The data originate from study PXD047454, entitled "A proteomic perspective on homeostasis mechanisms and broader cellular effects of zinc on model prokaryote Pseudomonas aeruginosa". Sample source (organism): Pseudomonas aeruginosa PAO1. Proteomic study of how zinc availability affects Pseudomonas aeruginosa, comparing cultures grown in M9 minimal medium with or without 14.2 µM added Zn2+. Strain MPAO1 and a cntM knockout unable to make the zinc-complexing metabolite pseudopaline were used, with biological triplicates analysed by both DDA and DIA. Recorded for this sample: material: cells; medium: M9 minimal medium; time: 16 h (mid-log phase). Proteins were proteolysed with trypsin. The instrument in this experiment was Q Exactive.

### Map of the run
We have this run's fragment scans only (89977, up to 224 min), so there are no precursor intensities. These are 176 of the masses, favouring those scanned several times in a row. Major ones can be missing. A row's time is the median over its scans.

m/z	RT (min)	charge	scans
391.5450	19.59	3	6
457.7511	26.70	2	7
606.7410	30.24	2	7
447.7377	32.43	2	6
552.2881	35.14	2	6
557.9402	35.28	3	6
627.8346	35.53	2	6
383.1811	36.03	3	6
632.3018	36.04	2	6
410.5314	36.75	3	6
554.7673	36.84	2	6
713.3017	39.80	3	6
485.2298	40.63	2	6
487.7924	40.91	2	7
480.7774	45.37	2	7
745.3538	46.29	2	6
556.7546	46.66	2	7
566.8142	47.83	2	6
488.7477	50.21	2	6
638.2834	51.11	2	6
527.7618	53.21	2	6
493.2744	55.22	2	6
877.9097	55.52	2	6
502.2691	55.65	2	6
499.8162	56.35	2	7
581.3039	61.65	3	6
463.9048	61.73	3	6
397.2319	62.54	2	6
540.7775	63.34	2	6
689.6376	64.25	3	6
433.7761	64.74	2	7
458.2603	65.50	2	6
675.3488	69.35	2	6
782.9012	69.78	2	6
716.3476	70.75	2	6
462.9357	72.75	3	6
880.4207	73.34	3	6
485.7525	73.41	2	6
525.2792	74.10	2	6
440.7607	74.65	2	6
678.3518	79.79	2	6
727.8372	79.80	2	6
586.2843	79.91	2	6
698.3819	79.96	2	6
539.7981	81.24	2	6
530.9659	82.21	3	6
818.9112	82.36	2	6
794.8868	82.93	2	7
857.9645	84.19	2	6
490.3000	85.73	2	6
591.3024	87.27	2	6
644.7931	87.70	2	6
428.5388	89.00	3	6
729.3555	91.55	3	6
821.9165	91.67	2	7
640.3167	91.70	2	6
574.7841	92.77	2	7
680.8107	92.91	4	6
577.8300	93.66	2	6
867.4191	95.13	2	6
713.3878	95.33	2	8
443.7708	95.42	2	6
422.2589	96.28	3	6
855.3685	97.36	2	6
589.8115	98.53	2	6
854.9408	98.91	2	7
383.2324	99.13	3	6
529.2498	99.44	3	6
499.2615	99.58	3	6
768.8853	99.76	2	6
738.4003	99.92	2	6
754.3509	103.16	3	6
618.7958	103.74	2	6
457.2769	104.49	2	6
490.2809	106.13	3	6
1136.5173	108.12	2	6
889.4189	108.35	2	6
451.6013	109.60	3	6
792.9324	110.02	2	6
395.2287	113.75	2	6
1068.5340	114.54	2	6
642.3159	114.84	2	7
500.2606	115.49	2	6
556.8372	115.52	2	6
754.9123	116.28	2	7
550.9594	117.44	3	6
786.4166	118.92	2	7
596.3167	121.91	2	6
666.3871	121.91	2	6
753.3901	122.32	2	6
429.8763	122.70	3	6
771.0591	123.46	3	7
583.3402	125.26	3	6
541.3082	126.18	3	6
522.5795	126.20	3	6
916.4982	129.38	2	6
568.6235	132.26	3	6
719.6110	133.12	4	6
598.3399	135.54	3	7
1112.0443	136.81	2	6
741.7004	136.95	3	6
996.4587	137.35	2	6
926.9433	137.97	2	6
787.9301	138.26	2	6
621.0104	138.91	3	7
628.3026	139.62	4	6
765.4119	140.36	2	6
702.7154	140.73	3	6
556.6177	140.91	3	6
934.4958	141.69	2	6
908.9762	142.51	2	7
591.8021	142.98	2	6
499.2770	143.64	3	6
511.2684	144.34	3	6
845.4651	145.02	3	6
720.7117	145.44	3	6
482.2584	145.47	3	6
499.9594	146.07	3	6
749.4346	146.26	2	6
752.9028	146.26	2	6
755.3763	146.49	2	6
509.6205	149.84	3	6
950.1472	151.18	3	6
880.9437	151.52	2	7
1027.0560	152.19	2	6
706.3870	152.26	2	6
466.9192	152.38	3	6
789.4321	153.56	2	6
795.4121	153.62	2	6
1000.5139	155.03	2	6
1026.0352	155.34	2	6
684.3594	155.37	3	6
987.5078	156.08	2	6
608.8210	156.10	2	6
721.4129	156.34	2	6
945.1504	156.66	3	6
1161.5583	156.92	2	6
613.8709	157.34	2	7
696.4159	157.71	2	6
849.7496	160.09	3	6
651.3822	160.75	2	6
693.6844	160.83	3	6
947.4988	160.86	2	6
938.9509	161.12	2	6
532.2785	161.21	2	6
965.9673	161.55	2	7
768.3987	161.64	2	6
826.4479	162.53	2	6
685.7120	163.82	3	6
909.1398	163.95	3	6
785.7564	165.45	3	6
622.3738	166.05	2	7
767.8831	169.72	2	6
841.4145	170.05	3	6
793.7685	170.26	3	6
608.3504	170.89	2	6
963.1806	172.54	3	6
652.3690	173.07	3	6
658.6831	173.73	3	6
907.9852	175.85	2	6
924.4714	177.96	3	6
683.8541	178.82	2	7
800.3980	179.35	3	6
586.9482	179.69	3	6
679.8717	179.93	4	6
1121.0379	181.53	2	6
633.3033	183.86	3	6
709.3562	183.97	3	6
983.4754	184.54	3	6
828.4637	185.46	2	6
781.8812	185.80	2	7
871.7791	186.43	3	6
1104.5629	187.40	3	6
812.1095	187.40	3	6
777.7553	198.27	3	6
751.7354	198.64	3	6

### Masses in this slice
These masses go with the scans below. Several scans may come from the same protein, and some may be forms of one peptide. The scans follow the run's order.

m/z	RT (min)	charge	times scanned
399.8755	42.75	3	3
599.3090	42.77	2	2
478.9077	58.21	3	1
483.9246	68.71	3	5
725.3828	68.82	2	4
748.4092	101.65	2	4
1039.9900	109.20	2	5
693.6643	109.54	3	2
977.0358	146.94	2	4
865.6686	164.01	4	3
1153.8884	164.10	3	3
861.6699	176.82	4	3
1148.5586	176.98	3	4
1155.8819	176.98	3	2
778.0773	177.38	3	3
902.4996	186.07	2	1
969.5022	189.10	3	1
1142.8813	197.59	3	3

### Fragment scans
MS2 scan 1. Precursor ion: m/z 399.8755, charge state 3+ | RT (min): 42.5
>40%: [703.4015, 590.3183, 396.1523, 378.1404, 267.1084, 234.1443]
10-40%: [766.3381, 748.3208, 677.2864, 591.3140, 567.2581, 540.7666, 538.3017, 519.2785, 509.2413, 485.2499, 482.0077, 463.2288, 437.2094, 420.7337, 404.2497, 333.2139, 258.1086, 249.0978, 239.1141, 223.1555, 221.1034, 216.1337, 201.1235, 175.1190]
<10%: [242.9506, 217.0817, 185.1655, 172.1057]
Call: VEEHIADAVSK, 99%
Fragment ions:
- 201.12: a2
- 216.13: y2-H2O
- 234.14: y2
- 239.11: internal-EH-CO
- 249.10: internal-EH-H2O
- 258.11: internal-ADA
- 267.11: internal-EH
- 333.21: y3
- 378.14: internal-EEH-H2O
- 396.15: internal-EEH
- 404.25: y4
- 420.73: y8²⁺
- 485.25: y9²⁺
- 519.28: y5
- 540.77: y10-H2O²⁺
- 590.32: y6
- 703.40: y7

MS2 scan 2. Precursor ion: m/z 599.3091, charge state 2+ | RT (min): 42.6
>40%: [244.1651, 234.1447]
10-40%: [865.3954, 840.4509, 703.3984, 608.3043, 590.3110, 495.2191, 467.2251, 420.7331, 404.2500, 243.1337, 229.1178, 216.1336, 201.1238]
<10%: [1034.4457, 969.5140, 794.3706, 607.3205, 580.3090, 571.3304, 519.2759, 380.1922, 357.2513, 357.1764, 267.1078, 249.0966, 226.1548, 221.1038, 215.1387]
The same neutral mass as scan 1, at another charge and at about the same time. Recurring here: that scan's y2, y4, y5, y6, y7 and y8²⁺.
Call: VEEHIADAVSK, 99%
Fragment ions:
- 201.12: a2
- 216.13: y2-H2O
- 229.12: b2
- 234.14: y2
- 249.10: internal-EH-H2O
- 267.11: internal-EH
- 357.18: internal-ADAV
- 380.19: internal-EHI
- 404.25: y4
- 420.73: y8²⁺
- 467.23: a4
- 495.22: b4
- 519.28: y5
- 580.31: a5
- 590.31: y6
- 608.30: b5
- 703.40: y7
- 794.37: b7
- 840.45: y8
- 865.40: b8

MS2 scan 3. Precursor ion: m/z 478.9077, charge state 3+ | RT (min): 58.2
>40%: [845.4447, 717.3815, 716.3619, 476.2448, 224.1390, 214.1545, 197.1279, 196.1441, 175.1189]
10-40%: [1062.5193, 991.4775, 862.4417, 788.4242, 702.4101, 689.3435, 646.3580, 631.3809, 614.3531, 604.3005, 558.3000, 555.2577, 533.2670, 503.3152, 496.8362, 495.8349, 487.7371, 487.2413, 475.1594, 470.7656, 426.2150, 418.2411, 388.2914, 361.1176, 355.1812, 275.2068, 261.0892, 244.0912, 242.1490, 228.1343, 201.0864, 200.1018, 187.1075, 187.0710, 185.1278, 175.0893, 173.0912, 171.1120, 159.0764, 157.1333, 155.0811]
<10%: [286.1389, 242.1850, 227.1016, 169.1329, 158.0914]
Call: QLMAEC[Carbamidomethyl]AQDIKK, 99%
Fragment ions:
- 214.15: a2
- 224.14: b2-H2O
- 242.15: b2
- 275.21: y2
- 355.18: b3-H2O
- 361.12: internal-AEC[Carbamidomethyl]
- 388.29: y3
- 426.22: b4-H2O
- 475.16: internal-C[Carbamidomethyl]AQD
- 487.24: y8-H2O²⁺
- 487.74: y8-NH3²⁺
- 503.32: y4
- 555.26: b5-H2O
- 614.35: y5-NH3
- 631.38: y5
- 702.41: y6
- 862.44: y7
- 991.48: y8
- 1062.52: y9

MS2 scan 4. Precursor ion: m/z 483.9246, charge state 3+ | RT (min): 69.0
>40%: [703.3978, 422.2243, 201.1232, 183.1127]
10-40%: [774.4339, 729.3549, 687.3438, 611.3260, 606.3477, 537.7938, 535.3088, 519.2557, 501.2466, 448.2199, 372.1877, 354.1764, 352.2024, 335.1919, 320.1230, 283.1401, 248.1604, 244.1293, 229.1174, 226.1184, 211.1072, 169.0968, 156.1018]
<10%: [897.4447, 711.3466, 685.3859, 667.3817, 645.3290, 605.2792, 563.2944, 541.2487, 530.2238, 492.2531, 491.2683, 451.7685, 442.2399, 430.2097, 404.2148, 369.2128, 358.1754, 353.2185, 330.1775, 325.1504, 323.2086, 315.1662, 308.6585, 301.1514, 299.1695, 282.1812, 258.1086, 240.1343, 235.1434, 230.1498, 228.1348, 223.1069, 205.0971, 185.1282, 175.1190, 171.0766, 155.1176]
Call: EVFGDKAPAISSTK, 99%
Fragment ions:
- 169.10: internal-AP
- 185.13: internal-AI
- 201.12: a2
- 205.10: internal-FG
- 211.11: b2-H2O
- 229.12: b2
- 230.15: y2-H2O
- 240.13: internal-APA
- 244.13: internal-DK
- 248.16: y2
- 282.18: internal-PAI
- 301.15: internal-GDK
- 315.17: internal-DKA
- 320.12: internal-FGD
- 335.19: y3
- 352.20: y7²⁺
- 353.22: internal-APAI
- 358.18: b3-H2O
- 369.21: internal-PAIS
- 372.19: internal-GDKA
- 404.21: y4-H2O
- 422.22: y4
- 448.22: internal-FGDK
- 451.77: y9²⁺
- 530.22: b5-H2O
- 535.31: y5
- 537.79: y11²⁺
- 606.35: y6
- 611.33: y12²⁺
- 685.39: y7-H2O
- 703.40: y7
- 729.35: b7-H2O
- 774.43: y8
- 897.44: b9-H2O

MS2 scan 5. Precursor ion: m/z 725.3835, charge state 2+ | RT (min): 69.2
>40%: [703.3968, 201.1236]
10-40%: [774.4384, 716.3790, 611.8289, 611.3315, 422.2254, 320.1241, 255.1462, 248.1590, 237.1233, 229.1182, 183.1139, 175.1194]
Same neutral mass as scan 4, in a different charge state and at about the same time. Shared peaks include that scan's b2, y2, y4, y7, y8 and y12²⁺.
Call: EVFGDKAPAISSTK, 90%
Fragment ions:
- 201.12: a2
- 229.12: b2
- 248.16: y2
- 320.12: internal-FGD
- 422.23: y4
- 611.33: y12²⁺
- 611.83: y12²⁺ iso1
- 703.40: y7
- 716.38: precursor-H2O²⁺
- 774.44: y8

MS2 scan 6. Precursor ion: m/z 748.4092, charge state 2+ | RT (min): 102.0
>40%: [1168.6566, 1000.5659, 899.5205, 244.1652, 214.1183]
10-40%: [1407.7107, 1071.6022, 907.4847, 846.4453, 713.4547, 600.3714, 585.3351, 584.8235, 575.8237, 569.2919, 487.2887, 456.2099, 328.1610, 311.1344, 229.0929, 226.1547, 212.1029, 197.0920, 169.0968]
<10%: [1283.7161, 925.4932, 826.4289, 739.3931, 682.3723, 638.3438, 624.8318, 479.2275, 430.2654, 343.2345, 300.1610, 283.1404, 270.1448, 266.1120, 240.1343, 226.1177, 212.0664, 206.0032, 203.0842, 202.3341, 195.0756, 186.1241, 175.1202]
Call: VNNPATGEIIGSVPK, 99%
Fragment ions:
- 169.10: internal-PA
- 186.12: a2
- 197.09: b2-NH3
- 212.10: internal-NP
- 214.12: b2
- 226.15: y2-H2O
- 229.09: internal-NN
- 244.17: y2
- 270.14: internal-PAT
- 283.14: internal-NPA
- 311.13: b3-NH3
- 328.16: b3
- 343.23: y3
- 430.27: y4
- 456.21: internal-PATGE
- 479.23: b5-NH3
- 487.29: y5
- 569.29: internal-PATGEI
- 575.82: y12-H2O²⁺
- 600.37: y6
- 713.45: y7
- 899.52: y9
- 1000.57: y10
- 1071.60: y11
- 1168.66: y12

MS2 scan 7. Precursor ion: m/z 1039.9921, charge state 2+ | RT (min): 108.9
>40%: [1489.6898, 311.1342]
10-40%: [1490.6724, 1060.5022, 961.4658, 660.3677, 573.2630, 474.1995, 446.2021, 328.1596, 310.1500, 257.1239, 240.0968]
Call: QQAYVDGAWVDADNGQTIK, 90%
Fragment ions:
- 240.10: b2-NH3
- 257.12: b2
- 310.15: b3-H2O
- 311.13: b3-NH3
- 328.16: b3
- 474.20: b4-NH3
- 573.26: b5-NH3
- 660.37: y6
- 961.47: y9
- 1489.69: y14

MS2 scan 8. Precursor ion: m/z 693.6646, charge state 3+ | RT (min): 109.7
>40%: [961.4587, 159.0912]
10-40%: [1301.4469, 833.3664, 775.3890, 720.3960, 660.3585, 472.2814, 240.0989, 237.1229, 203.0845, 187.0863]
Call: QQAYVDGAWVDADNGQTIK, 60%
Fragment ions:
- 159.09: immonium W
- 240.10: b2-NH3
- 472.28: y4-NH3
- 660.36: y6
- 775.39: y7
- 833.37: b8
- 961.46: y9

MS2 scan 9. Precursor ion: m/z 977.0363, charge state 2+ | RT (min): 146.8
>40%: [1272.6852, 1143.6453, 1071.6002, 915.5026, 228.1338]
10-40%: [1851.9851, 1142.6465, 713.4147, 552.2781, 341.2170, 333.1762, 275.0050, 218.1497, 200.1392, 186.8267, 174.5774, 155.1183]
Call: LNIGNGLEAGVTTGPLIDAK, 90%
Fragment ions:
- 200.14: a2
- 218.15: y2
- 228.13: b2
- 333.18: y3
- 341.22: b3
- 552.28: b6-NH3
- 713.41: y7
- 915.50: y9
- 1071.60: y11
- 1142.65: y12

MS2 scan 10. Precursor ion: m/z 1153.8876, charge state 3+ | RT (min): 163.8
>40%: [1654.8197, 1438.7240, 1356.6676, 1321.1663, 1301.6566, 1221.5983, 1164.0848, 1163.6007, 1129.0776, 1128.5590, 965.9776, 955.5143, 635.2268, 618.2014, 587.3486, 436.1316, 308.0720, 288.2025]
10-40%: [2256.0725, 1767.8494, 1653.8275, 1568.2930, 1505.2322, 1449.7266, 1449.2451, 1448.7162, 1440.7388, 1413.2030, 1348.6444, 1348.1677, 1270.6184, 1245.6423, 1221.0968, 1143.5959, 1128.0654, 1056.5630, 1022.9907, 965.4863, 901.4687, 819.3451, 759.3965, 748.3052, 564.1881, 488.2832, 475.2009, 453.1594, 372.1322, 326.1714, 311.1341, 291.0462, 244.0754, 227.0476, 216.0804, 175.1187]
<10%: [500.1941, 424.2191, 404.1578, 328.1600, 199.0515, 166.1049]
Call: C[Carbamidomethyl]M[Oxidation]QQALATVDAPIDYLNTHGTSTPVGDVAEIR, 99%
Fragment ions:
- 175.12: y1
- 244.08: b2-CH4SO
- 288.20: y2
- 308.07: b2
- 326.17: internal-PID
- 328.16: internal-QQA
- 372.13: b3-CH4SO
- 404.16: internal-M[Oxidation]QQ
- 436.13: b3
- 488.28: y4
- 500.19: b4-CH4SO
- 564.19: b4
- 587.35: y5
- 618.20: b5-NH3
- 635.23: b5
- 748.31: b6
- 759.40: y7
- 819.35: b7
- 955.51: y9
- 965.49: y18²⁺
- 1022.99: y19²⁺
- 1056.56: y10
- 1128.07: y21²⁺
- 1143.60: y11
- 1163.60: y22²⁺
- 1221.10: y23²⁺
- 1221.60: y23²⁺ iso1
- 1270.62: y24²⁺
- 1301.66: y13
- 1321.17: y25²⁺
- 1348.17: y26-NH3²⁺
- 1356.67: y26²⁺
- 1413.20: y27²⁺
- 1438.72: y14
- 1448.72: y28²⁺
- 1568.29: y30-NH3²⁺
- 1653.83: y16

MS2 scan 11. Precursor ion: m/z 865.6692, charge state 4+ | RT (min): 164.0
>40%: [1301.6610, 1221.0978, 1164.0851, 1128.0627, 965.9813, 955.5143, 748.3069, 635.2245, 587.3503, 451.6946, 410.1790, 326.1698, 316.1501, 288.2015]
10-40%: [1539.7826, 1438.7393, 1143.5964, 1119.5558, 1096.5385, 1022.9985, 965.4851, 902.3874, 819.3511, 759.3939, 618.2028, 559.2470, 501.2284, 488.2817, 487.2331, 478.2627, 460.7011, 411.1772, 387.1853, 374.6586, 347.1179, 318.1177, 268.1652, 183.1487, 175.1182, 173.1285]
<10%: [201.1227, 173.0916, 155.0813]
Same neutral mass as scan 10, in a different charge state and at about the same time. Shared peaks include that scan's y9, y11, y13, y14, y18²⁺, y19²⁺, y21²⁺ and y23²⁺.
Call: C[Carbamidomethyl]M[Oxidation]QQALATVDAPIDYLNTHGTSTPVGDVAEIR, 99%
Fragment ions:
- 155.08: internal-AT-H2O
- 173.09: internal-AT
- 173.13: internal-TV-CO
- 175.12: y1
- 201.12: internal-TV
- 288.20: y2
- 316.15: internal-TVD
- 326.17: internal-PID
- 387.19: internal-ATVD
- 410.18: internal-NTHG
- 478.26: y9²⁺
- 488.28: y4
- 587.35: y5
- 618.20: b5-NH3
- 635.22: b5
- 748.31: b6
- 759.39: y7
- 819.35: b7
- 902.39: b8-H2O
- 955.51: y9
- 965.49: y18²⁺
- 965.98: y18²⁺ iso1
- 1023.00: y19²⁺
- 1119.56: y21-NH3²⁺
- 1128.06: y21²⁺
- 1143.60: y11
- 1221.10: y23²⁺
- 1301.66: y13
- 1438.74: y14
- 1539.78: y15

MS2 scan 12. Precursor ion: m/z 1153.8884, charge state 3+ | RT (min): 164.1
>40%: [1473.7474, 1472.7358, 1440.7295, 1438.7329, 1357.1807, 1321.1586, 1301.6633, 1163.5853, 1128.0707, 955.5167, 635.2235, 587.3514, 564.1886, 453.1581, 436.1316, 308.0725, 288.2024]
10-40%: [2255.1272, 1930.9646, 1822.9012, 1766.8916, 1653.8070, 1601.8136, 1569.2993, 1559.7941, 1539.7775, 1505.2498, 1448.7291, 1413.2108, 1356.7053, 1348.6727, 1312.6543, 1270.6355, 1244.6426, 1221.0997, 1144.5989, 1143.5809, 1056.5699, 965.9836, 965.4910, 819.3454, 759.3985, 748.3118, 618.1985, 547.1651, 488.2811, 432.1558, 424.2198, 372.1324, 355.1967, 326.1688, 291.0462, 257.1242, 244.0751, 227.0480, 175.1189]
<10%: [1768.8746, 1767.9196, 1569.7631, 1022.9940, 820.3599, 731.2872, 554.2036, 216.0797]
The same precursor as scan 10 and at about the same time. The peaks in common include that scan's y19²⁺, y21²⁺, y22²⁺, y23²⁺, y24²⁺, y25²⁺, y27²⁺ and y28²⁺.
Call: C[Carbamidomethyl]M[Oxidation]QQALATVDAPIDYLNTHGTSTPVGDVAEIR, 99%
Fragment ions:
- 175.12: y1
- 244.08: b2-CH4SO
- 257.12: internal-QQ
- 288.20: y2
- 308.07: b2
- 326.17: internal-PID
- 355.20: internal-TPVG
- 372.13: b3-CH4SO
- 436.13: b3
- 488.28: y4
- 547.17: b4-NH3
- 564.19: b4
- 587.35: y5
- 618.20: b5-NH3
- 635.22: b5
- 731.29: b6-NH3
- 748.31: b6
- 759.40: y7
- 819.35: b7
- 955.52: y9
- 965.49: y18²⁺
- 1022.99: y19²⁺
- 1056.57: y10
- 1128.07: y21²⁺
- 1143.58: y11
- 1163.59: y22²⁺
- 1221.10: y23²⁺
- 1244.64: y12
- 1270.64: y24²⁺
- 1301.66: y13
- 1312.65: y25-NH3²⁺
- 1321.16: y25²⁺
- 1413.21: y27²⁺
- 1438.73: y14
- 1448.73: y28²⁺
- 1539.78: y15
- 1653.81: y16
- 1766.89: y17
- 2255.13: y21

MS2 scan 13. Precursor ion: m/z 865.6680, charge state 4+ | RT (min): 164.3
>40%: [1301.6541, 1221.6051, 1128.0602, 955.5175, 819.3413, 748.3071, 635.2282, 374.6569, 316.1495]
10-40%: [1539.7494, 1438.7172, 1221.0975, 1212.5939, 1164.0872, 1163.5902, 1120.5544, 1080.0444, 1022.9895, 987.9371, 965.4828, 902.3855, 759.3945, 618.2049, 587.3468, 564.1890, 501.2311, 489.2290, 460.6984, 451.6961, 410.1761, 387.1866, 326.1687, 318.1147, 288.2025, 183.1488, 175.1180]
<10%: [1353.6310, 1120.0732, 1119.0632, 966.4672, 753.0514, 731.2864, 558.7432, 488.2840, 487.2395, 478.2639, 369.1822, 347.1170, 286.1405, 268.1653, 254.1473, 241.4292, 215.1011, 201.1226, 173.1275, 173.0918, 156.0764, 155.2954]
The same neutral mass as scan 12, at another charge and at about the same time. Shared peaks include that scan's y13, y14, y15, y18²⁺, y19²⁺, y21²⁺, y22²⁺ and y23²⁺.
Call: C[Carbamidomethyl]M[Oxidation]QQALATVDAPIDYLNTHGTSTPVGDVAEIR, 99%
Fragment ions:
- 173.09: internal-AT
- 173.13: internal-TV-CO
- 175.12: y1
- 201.12: internal-TV
- 215.10: internal-VD
- 254.15: internal-PVG
- 286.14: internal-VDA
- 288.20: y2
- 316.15: internal-TVD
- 326.17: internal-PID
- 387.19: internal-ATVD
- 410.18: internal-NTHG
- 478.26: y9²⁺
- 488.28: y4
- 489.23: internal-PIDY
- 564.19: b4
- 587.35: y5
- 618.20: b5-NH3
- 635.23: b5
- 731.29: b6-NH3
- 748.31: b6
- 759.39: y7
- 819.34: b7
- 902.39: b8-H2O
- 955.52: y9
- 965.48: y18²⁺
- 1022.99: y19²⁺
- 1119.06: y21-H2O²⁺
- 1128.06: y21²⁺
- 1163.59: y22²⁺
- 1164.09: y22²⁺ iso1
- 1212.59: y23-NH3²⁺
- 1221.10: y23²⁺
- 1221.61: y23²⁺ iso1
- 1301.65: y13
- 1438.72: y14
- 1539.75: y15

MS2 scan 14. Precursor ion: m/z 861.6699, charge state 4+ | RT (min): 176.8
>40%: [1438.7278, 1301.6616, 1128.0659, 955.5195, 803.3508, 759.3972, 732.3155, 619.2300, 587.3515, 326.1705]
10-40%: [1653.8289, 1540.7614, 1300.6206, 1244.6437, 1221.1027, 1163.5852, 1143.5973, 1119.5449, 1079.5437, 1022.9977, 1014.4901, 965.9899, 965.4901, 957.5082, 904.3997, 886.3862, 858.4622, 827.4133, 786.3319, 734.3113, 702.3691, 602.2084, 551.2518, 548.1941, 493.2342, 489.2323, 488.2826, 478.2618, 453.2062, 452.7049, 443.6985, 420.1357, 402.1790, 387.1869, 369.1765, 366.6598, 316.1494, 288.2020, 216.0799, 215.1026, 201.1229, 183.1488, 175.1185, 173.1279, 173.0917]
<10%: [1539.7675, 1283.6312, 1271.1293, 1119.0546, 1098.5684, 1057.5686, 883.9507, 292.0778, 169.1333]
Compared with scan 10, the neutral mass is about 15.99 Da lighter. Shared peaks include that scan's y13, y14, y16, y18²⁺, y19²⁺, y21²⁺, y22²⁺ and y23²⁺. Shifted by that mass: scan 10's b2 to 292.08, b3 to 420.14, b4 to 548.19, b5 to 619.23, b6 to 732.32.
Call: C[Carbamidomethyl]MQQALATVDAPIDYLNTHGTSTPVGDVAEIR, 99%
Fragment ions:
- 173.09: internal-AT
- 173.13: internal-TV-CO
- 175.12: y1
- 201.12: internal-TV
- 215.10: internal-VD
- 288.20: y2
- 292.08: b2
- 316.15: internal-TVD
- 326.17: internal-PID
- 369.18: internal-PVGD
- 387.19: internal-ATVD
- 420.14: b3
- 478.26: y9²⁺
- 488.28: y4
- 489.23: internal-PIDY
- 548.19: b4
- 587.35: y5
- 602.21: b5-NH3
- 619.23: b5
- 702.37: y6
- 732.32: b6
- 759.40: y7
- 786.33: b7-NH3
- 803.35: b7
- 827.41: y16²⁺
- 858.46: y8
- 883.95: y17²⁺
- 886.39: b8-H2O
- 904.40: b8
- 955.52: y9
- 965.49: y18²⁺
- 965.99: y18²⁺ iso1
- 1014.49: y19-NH3²⁺
- 1023.00: y19²⁺
- 1079.54: y20²⁺
- 1119.05: y21-H2O²⁺
- 1119.54: y21-NH3²⁺
- 1128.07: y21²⁺
- 1143.60: y11
- 1163.59: y22²⁺
- 1221.10: y23²⁺
- 1244.64: y12
- 1301.66: y13
- 1438.73: y14
- 1539.77: y15
- 1653.83: y16

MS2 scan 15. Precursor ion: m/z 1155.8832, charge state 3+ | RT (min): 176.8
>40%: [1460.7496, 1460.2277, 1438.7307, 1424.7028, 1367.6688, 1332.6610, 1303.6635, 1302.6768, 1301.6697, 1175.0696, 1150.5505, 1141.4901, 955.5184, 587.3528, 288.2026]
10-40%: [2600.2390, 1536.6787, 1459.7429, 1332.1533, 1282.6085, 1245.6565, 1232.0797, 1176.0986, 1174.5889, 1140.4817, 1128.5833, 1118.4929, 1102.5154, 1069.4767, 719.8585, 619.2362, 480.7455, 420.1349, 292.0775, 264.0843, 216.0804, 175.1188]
Call: C[Carbamidomethyl]MQQALATVDAPIDYLNTHGTSTPVGDVAEIR + a sodium ion in place of a proton (+21.982 Da) (site open), 40%
Fragment ions:
- 175.12: y1
- 264.08: a2
- 288.20: y2
- 292.08: b2
- 420.13: b3
- 587.35: y5
- 619.24: b5
- 719.86: y14²⁺
- 955.52: y9
- 1102.52: b20-H2O²⁺
- 1118.49: b10
- 1174.59: y22²⁺
- 1232.08: y23²⁺
- 1301.67: y13
- 1302.68: y13 iso1
- 1332.15: y25²⁺
- 1332.66: y25²⁺ iso1
- 1367.67: y26²⁺
- 1438.73: y14
- 1459.74: y28²⁺
- 1536.68: b14

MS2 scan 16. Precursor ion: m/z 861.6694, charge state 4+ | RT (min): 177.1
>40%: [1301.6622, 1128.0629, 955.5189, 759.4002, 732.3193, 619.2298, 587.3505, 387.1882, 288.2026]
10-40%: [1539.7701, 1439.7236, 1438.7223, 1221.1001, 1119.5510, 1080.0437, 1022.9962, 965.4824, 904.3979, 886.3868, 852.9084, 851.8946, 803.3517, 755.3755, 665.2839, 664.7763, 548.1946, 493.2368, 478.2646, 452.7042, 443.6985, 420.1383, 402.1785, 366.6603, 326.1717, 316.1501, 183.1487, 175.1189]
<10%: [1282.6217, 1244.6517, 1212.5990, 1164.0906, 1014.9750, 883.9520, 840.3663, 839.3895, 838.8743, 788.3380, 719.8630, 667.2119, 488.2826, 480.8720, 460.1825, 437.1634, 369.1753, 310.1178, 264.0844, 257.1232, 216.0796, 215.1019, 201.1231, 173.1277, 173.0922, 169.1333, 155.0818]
The same precursor as scan 14 and at about the same time. The peaks in common include scan 14's y13, y14, y15, y17²⁺, y18²⁺, y19²⁺, y21²⁺ and y23²⁺.
Call: C[Carbamidomethyl]MQQALATVDAPIDYLNTHGTSTPVGDVAEIR, 99%
Fragment ions:
- 155.08: internal-AT-H2O
- 173.09: internal-AT
- 173.13: internal-TV-CO
- 175.12: y1
- 201.12: internal-TV
- 215.10: internal-VD
- 257.12: internal-QQ
- 264.08: a2
- 288.20: y2
- 316.15: internal-TVD
- 326.17: internal-PID
- 369.18: internal-PVGD
- 387.19: internal-ATVD
- 420.14: b3
- 478.26: y9²⁺
- 488.28: y4
- 548.19: b4
- 587.35: y5
- 619.23: b5
- 719.86: y14²⁺
- 732.32: b6
- 759.40: y7
- 803.35: b7
- 883.95: y17²⁺
- 886.39: b8-H2O
- 904.40: b8
- 955.52: y9
- 965.48: y18²⁺
- 1023.00: y19²⁺
- 1119.55: y21-NH3²⁺
- 1128.06: y21²⁺
- 1212.60: y23-NH3²⁺
- 1221.10: y23²⁺
- 1244.65: y12
- 1301.66: y13
- 1438.72: y14
- 1439.72: y28-H2O²⁺
- 1539.77: y15

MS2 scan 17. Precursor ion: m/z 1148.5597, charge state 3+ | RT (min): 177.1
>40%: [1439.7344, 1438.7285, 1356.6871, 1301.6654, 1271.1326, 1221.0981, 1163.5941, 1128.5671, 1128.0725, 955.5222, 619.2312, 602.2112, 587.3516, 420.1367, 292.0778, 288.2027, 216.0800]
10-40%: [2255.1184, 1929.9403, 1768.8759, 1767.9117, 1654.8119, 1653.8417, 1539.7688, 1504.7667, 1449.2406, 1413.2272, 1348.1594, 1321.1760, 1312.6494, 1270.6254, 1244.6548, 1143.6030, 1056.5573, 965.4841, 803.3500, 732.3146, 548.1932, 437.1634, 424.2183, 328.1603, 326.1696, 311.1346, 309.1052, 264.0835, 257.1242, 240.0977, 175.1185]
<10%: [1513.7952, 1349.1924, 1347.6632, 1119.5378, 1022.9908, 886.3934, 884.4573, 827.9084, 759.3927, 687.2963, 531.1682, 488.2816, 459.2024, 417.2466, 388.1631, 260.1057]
The same neutral mass as scan 14, at another charge and at about the same time. Recurring here: scan 14's y14, y15, y16, y18²⁺, y19²⁺, y21²⁺, y22²⁺ and y23²⁺.
Call: C[Carbamidomethyl]MQQALATVDAPIDYLNTHGTSTPVGDVAEIR, 99%
Fragment ions:
- 175.12: y1
- 257.12: internal-QQ
- 260.11: internal-MQ
- 264.08: a2
- 288.20: y2
- 292.08: b2
- 326.17: internal-PID
- 328.16: internal-QQA
- 388.16: internal-MQQ
- 417.25: y3
- 420.14: b3
- 459.20: internal-MQQA
- 488.28: y4
- 531.17: b4-NH3
- 548.19: b4
- 587.35: y5
- 602.21: b5-NH3
- 619.23: b5
- 732.31: b6
- 759.39: y7
- 803.35: b7
- 886.39: b8-H2O
- 955.52: y9
- 965.48: y18²⁺
- 1022.99: y19²⁺
- 1056.56: y10
- 1119.54: y21-NH3²⁺
- 1128.07: y21²⁺
- 1128.57: y21²⁺ iso1
- 1143.60: y11
- 1163.59: y22²⁺
- 1221.10: y23²⁺
- 1244.65: y12
- 1270.63: y24²⁺
- 1271.13: y24²⁺ iso1
- 1301.67: y13
- 1312.65: y25-NH3²⁺
- 1321.18: y25²⁺
- 1347.66: y26-H2O²⁺
- 1348.16: y26-NH3²⁺
- 1356.69: y26²⁺
- 1413.23: y27²⁺
- 1438.73: y14
- 1439.73: y28-H2O²⁺
- 1539.77: y15
- 1653.84: y16
- 1929.94: y18
- 2255.12: y21

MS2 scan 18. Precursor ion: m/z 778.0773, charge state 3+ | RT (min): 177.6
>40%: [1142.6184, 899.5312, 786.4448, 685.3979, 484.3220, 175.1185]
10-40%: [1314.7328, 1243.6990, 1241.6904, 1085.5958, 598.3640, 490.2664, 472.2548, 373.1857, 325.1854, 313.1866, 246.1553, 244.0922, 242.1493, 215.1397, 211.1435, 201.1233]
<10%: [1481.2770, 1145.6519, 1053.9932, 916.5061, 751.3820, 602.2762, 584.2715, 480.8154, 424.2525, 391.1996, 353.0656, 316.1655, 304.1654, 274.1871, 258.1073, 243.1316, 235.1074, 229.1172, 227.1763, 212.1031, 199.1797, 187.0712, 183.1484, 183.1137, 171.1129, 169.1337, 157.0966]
Call: GVFSVVTGSAGEVGGELTSNPIVR, 99%
Fragment ions:
- 157.10: b2
- 175.12: y1
- 183.11: internal-VT-H2O
- 183.15: internal-PI-CO
- 187.07: internal-GE
- 201.12: internal-VT
- 211.14: internal-PI
- 212.10: internal-NP
- 215.14: internal-LT
- 229.12: internal-EV
- 235.11: internal-FS
- 243.13: internal-EL
- 244.09: internal-GGE
- 258.11: internal-AGE
- 274.19: y2
- 304.17: b3
- 325.19: internal-NPI
- 373.19: b4-H2O
- 391.20: b4
- 424.25: internal-NPIV
- 472.25: b5-H2O
- 484.32: y4
- 490.27: b5
- 598.36: y5
- 685.40: y6
- 786.44: y7
- 899.53: y8
- 1085.60: y10
- 1142.62: y11
- 1241.69: y12

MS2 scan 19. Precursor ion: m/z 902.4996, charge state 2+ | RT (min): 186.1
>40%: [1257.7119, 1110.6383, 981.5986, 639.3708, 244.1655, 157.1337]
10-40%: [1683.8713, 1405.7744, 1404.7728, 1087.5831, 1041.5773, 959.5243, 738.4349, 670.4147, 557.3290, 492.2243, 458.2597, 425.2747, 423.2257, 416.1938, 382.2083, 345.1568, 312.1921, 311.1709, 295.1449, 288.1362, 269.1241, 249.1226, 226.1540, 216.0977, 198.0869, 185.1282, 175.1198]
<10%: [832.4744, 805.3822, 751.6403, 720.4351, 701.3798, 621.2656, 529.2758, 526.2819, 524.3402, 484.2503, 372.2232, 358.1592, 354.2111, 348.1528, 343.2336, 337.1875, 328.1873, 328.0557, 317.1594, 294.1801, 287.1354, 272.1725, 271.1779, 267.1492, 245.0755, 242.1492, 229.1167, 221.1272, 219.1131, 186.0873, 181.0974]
Call: ALGGTFFEPTILVDVPK, 99%
Fragment ions:
- 157.13: a2
- 185.13: b2
- 198.09: internal-GGT-H2O
- 216.10: internal-GGT
- 221.13: internal-TF-CO
- 226.15: y2-H2O
- 242.15: b3
- 244.17: y2
- 249.12: internal-TF
- 267.15: internal-FF-CO
- 294.18: internal-PTI-H2O
- 295.14: internal-FF
- 312.19: internal-PTI
- 328.19: internal-LVD
- 343.23: y3
- 382.21: b5-H2O
- 425.27: internal-PTIL
- 458.26: y4
- 524.34: internal-PTILV
- 529.28: b6-H2O
- 557.33: y5
- 639.37: internal-PTILVD
- 670.41: y6
- 805.38: b8-H2O
- 981.60: y9
- 1110.64: y10
- 1257.71: y11
- 1404.77: y12

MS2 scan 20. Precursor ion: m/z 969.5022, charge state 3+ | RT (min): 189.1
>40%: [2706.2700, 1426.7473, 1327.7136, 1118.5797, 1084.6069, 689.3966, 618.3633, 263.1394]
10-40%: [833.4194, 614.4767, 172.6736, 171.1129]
Call: VAEQLEYGMVGINTGLISNEVAPFGGIK, 60%
Fragment ions:
- 171.11: b2
- 618.36: y6
- 689.40: y7
- 833.42: b7
- 1118.58: y11
- 1327.71: y13-NH3

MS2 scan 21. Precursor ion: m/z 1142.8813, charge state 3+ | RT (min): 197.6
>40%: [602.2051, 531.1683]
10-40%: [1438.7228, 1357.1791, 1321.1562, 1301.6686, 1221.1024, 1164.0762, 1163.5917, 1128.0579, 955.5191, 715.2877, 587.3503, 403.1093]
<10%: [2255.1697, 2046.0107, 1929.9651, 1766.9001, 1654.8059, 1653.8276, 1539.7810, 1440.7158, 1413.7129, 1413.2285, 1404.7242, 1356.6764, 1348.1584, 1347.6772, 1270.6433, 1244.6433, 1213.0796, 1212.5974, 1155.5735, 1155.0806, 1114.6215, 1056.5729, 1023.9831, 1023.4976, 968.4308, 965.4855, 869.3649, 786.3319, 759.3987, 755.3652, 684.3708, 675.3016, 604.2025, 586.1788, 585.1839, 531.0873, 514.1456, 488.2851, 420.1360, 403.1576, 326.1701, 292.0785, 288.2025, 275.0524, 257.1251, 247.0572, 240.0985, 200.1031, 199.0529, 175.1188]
Compared with scan 16, the neutral mass is about 17.03 Da lighter. The peaks in common include scan 16's y9, y12, y13, y14, y15, y18²⁺, y21²⁺ and y23²⁺. Shifted by that mass: scan 16's b3 to 403.11, b4 to 531.17, b5 to 602.21, b6 to 715.29, b7 to 786.33.
Call: C[Pyro-carbamidomethyl]MQQALATVDAPIDYLNTHGTSTPVGDVAEIR, 75%
Fragment ions:
- 175.12: y1
- 200.10: internal-QA
- 247.06: a2
- 257.13: internal-QQ
- 275.05: b2
- 288.20: y2
- 326.17: internal-PID
- 403.11: b3
- 488.29: y4
- 514.15: b4-NH3
- 531.17: b4
- 585.18: b5-NH3
- 587.35: y5
- 602.21: b5
- 684.37: y6-H2O
- 715.29: b6
- 759.40: y7
- 786.33: b7
- 869.36: b8-H2O
- 955.52: y9
- 965.49: y18²⁺
- 968.43: b9-H2O
- 1056.57: y10
- 1128.06: y21²⁺
- 1155.08: y22-NH3²⁺
- 1155.57: y22-NH3²⁺ iso1
- 1163.59: y22²⁺
- 1212.60: y23-NH3²⁺
- 1221.10: y23²⁺
- 1244.64: y12
- 1270.64: y24²⁺
- 1301.67: y13
- 1321.16: y25²⁺
- 1347.68: y26-H2O²⁺
- 1348.16: y26-NH3²⁺
- 1356.68: y26²⁺
- 1357.18: y26²⁺ iso1
- 1404.72: y27-NH3²⁺
- 1413.23: y27²⁺
- 1438.72: y14
- 1539.78: y15
- 1653.83: y16
- 1766.90: y17
- 1929.97: y18

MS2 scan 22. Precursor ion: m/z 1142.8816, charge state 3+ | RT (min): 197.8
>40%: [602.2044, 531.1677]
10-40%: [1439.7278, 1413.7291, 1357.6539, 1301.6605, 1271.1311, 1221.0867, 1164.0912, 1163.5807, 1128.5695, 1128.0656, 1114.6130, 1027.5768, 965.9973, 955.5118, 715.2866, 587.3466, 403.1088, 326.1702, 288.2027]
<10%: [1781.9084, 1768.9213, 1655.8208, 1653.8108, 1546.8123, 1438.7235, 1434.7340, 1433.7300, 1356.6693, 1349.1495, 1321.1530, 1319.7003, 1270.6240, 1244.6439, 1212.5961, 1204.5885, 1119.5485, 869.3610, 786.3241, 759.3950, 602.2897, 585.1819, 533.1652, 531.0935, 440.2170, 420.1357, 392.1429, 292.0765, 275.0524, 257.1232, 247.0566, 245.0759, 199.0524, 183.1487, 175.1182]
Compared with scan 16, this peptide measures about 17.03 Da lighter. Recurring here: that scan's y5, y7, y9, y12, y13, y14, y21²⁺ and y23²⁺. Moved by the same mass: that scan's b3 to 403.11, b4 to 531.17, b5 to 602.20, b6 to 715.29, b7 to 786.32.
Call: C[Pyro-carbamidomethyl]MQQALATVDAPIDYLNTHGTSTPVGDVAEIR, 75%
Fragment ions:
- 175.12: y1
- 247.06: a2
- 257.12: internal-QQ
- 275.05: b2
- 288.20: y2
- 326.17: internal-PID
- 403.11: b3
- 531.17: b4
- 585.18: b5-NH3
- 587.35: y5
- 602.20: b5
- 715.29: b6
- 759.40: y7
- 786.32: b7
- 869.36: b8-H2O
- 955.51: y9
- 1119.55: y21-NH3²⁺
- 1128.07: y21²⁺
- 1128.57: y21²⁺ iso1
- 1163.58: y22²⁺
- 1164.09: y22²⁺ iso1
- 1221.09: y23²⁺
- 1244.64: y12
- 1270.62: y24²⁺
- 1271.13: y24²⁺ iso1
- 1301.66: y13
- 1321.15: y25²⁺
- 1356.67: y26²⁺
- 1438.72: y14
- 1439.73: y28-H2O²⁺
- 1653.81: y16

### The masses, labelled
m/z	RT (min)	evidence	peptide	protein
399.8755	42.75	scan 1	VEEHIADAVSK	davD
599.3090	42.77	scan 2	VEEHIADAVSK	davD
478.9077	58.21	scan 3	QLMAEC[Carbamidomethyl]AQDIKK	davD
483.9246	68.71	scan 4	EVFGDKAPAISSTK	fabB
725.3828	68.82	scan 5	EVFGDKAPAISSTK	fabB
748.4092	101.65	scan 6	VNNPATGEIIGSVPK	davD
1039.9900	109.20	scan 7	QQAYVDGAWVDADNGQTIK	davD
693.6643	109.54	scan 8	QQAYVDGAWVDADNGQTIK (uncertain)	davD, if the peptide is right
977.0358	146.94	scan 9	LNIGNGLEAGVTTGPLIDAK	davD
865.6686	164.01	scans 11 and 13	C[Carbamidomethyl]M[Oxidation]QQALATVDAPIDYLNTHGTSTPVGDVAEIR	fabB
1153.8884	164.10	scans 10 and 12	C[Carbamidomethyl]M[Oxidation]QQALATVDAPIDYLNTHGTSTPVGDVAEIR	fabB
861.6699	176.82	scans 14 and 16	C[Carbamidomethyl]MQQALATVDAPIDYLNTHGTSTPVGDVAEIR	fabB
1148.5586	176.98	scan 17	C[Carbamidomethyl]MQQALATVDAPIDYLNTHGTSTPVGDVAEIR	fabB
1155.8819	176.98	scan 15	C[Carbamidomethyl]MQQALATVDAPIDYLNTHGTSTPVGDVAEIR, carrying a sodium ion in place of a proton (+21.982 Da) at an undetermined site (only a guess)	fabB, if the peptide is right
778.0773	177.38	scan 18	GVFSVVTGSAGEVGGELTSNPIVR	davD
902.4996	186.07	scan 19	ALGGTFFEPTILVDVPK	davD
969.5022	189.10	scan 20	VAEQLEYGMVGINTGLISNEVAPFGGIK (uncertain)	davD, if the peptide is right
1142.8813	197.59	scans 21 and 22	C[Pyro-carbamidomethyl]MQQALATVDAPIDYLNTHGTSTPVGDVAEIR (uncertain)	fabB, if the peptide is right

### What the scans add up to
- Scans 1, 2, 3, 6, 7, 9, 18 and 19: 7 peptides of Glutarate-semialdehyde dehydrogenase (davD, Q9I6M5). These scans cover residues 11-44, 204-227, 240-251, 316-335, 340-350 and 362-378 of its 483 residues. Scans 8 and 20 may belong here too.
- Scans 4, 5, 10, 11, 12, 13, 14, 16 and 17: 2 peptides of 3-oxoacyl-[acyl-carrier-protein] synthase 1 (fabB, Q02K94). These scans cover residues 278-309 and 313-326 of its 405 residues. Scans 15, 21 and 22 may belong here too.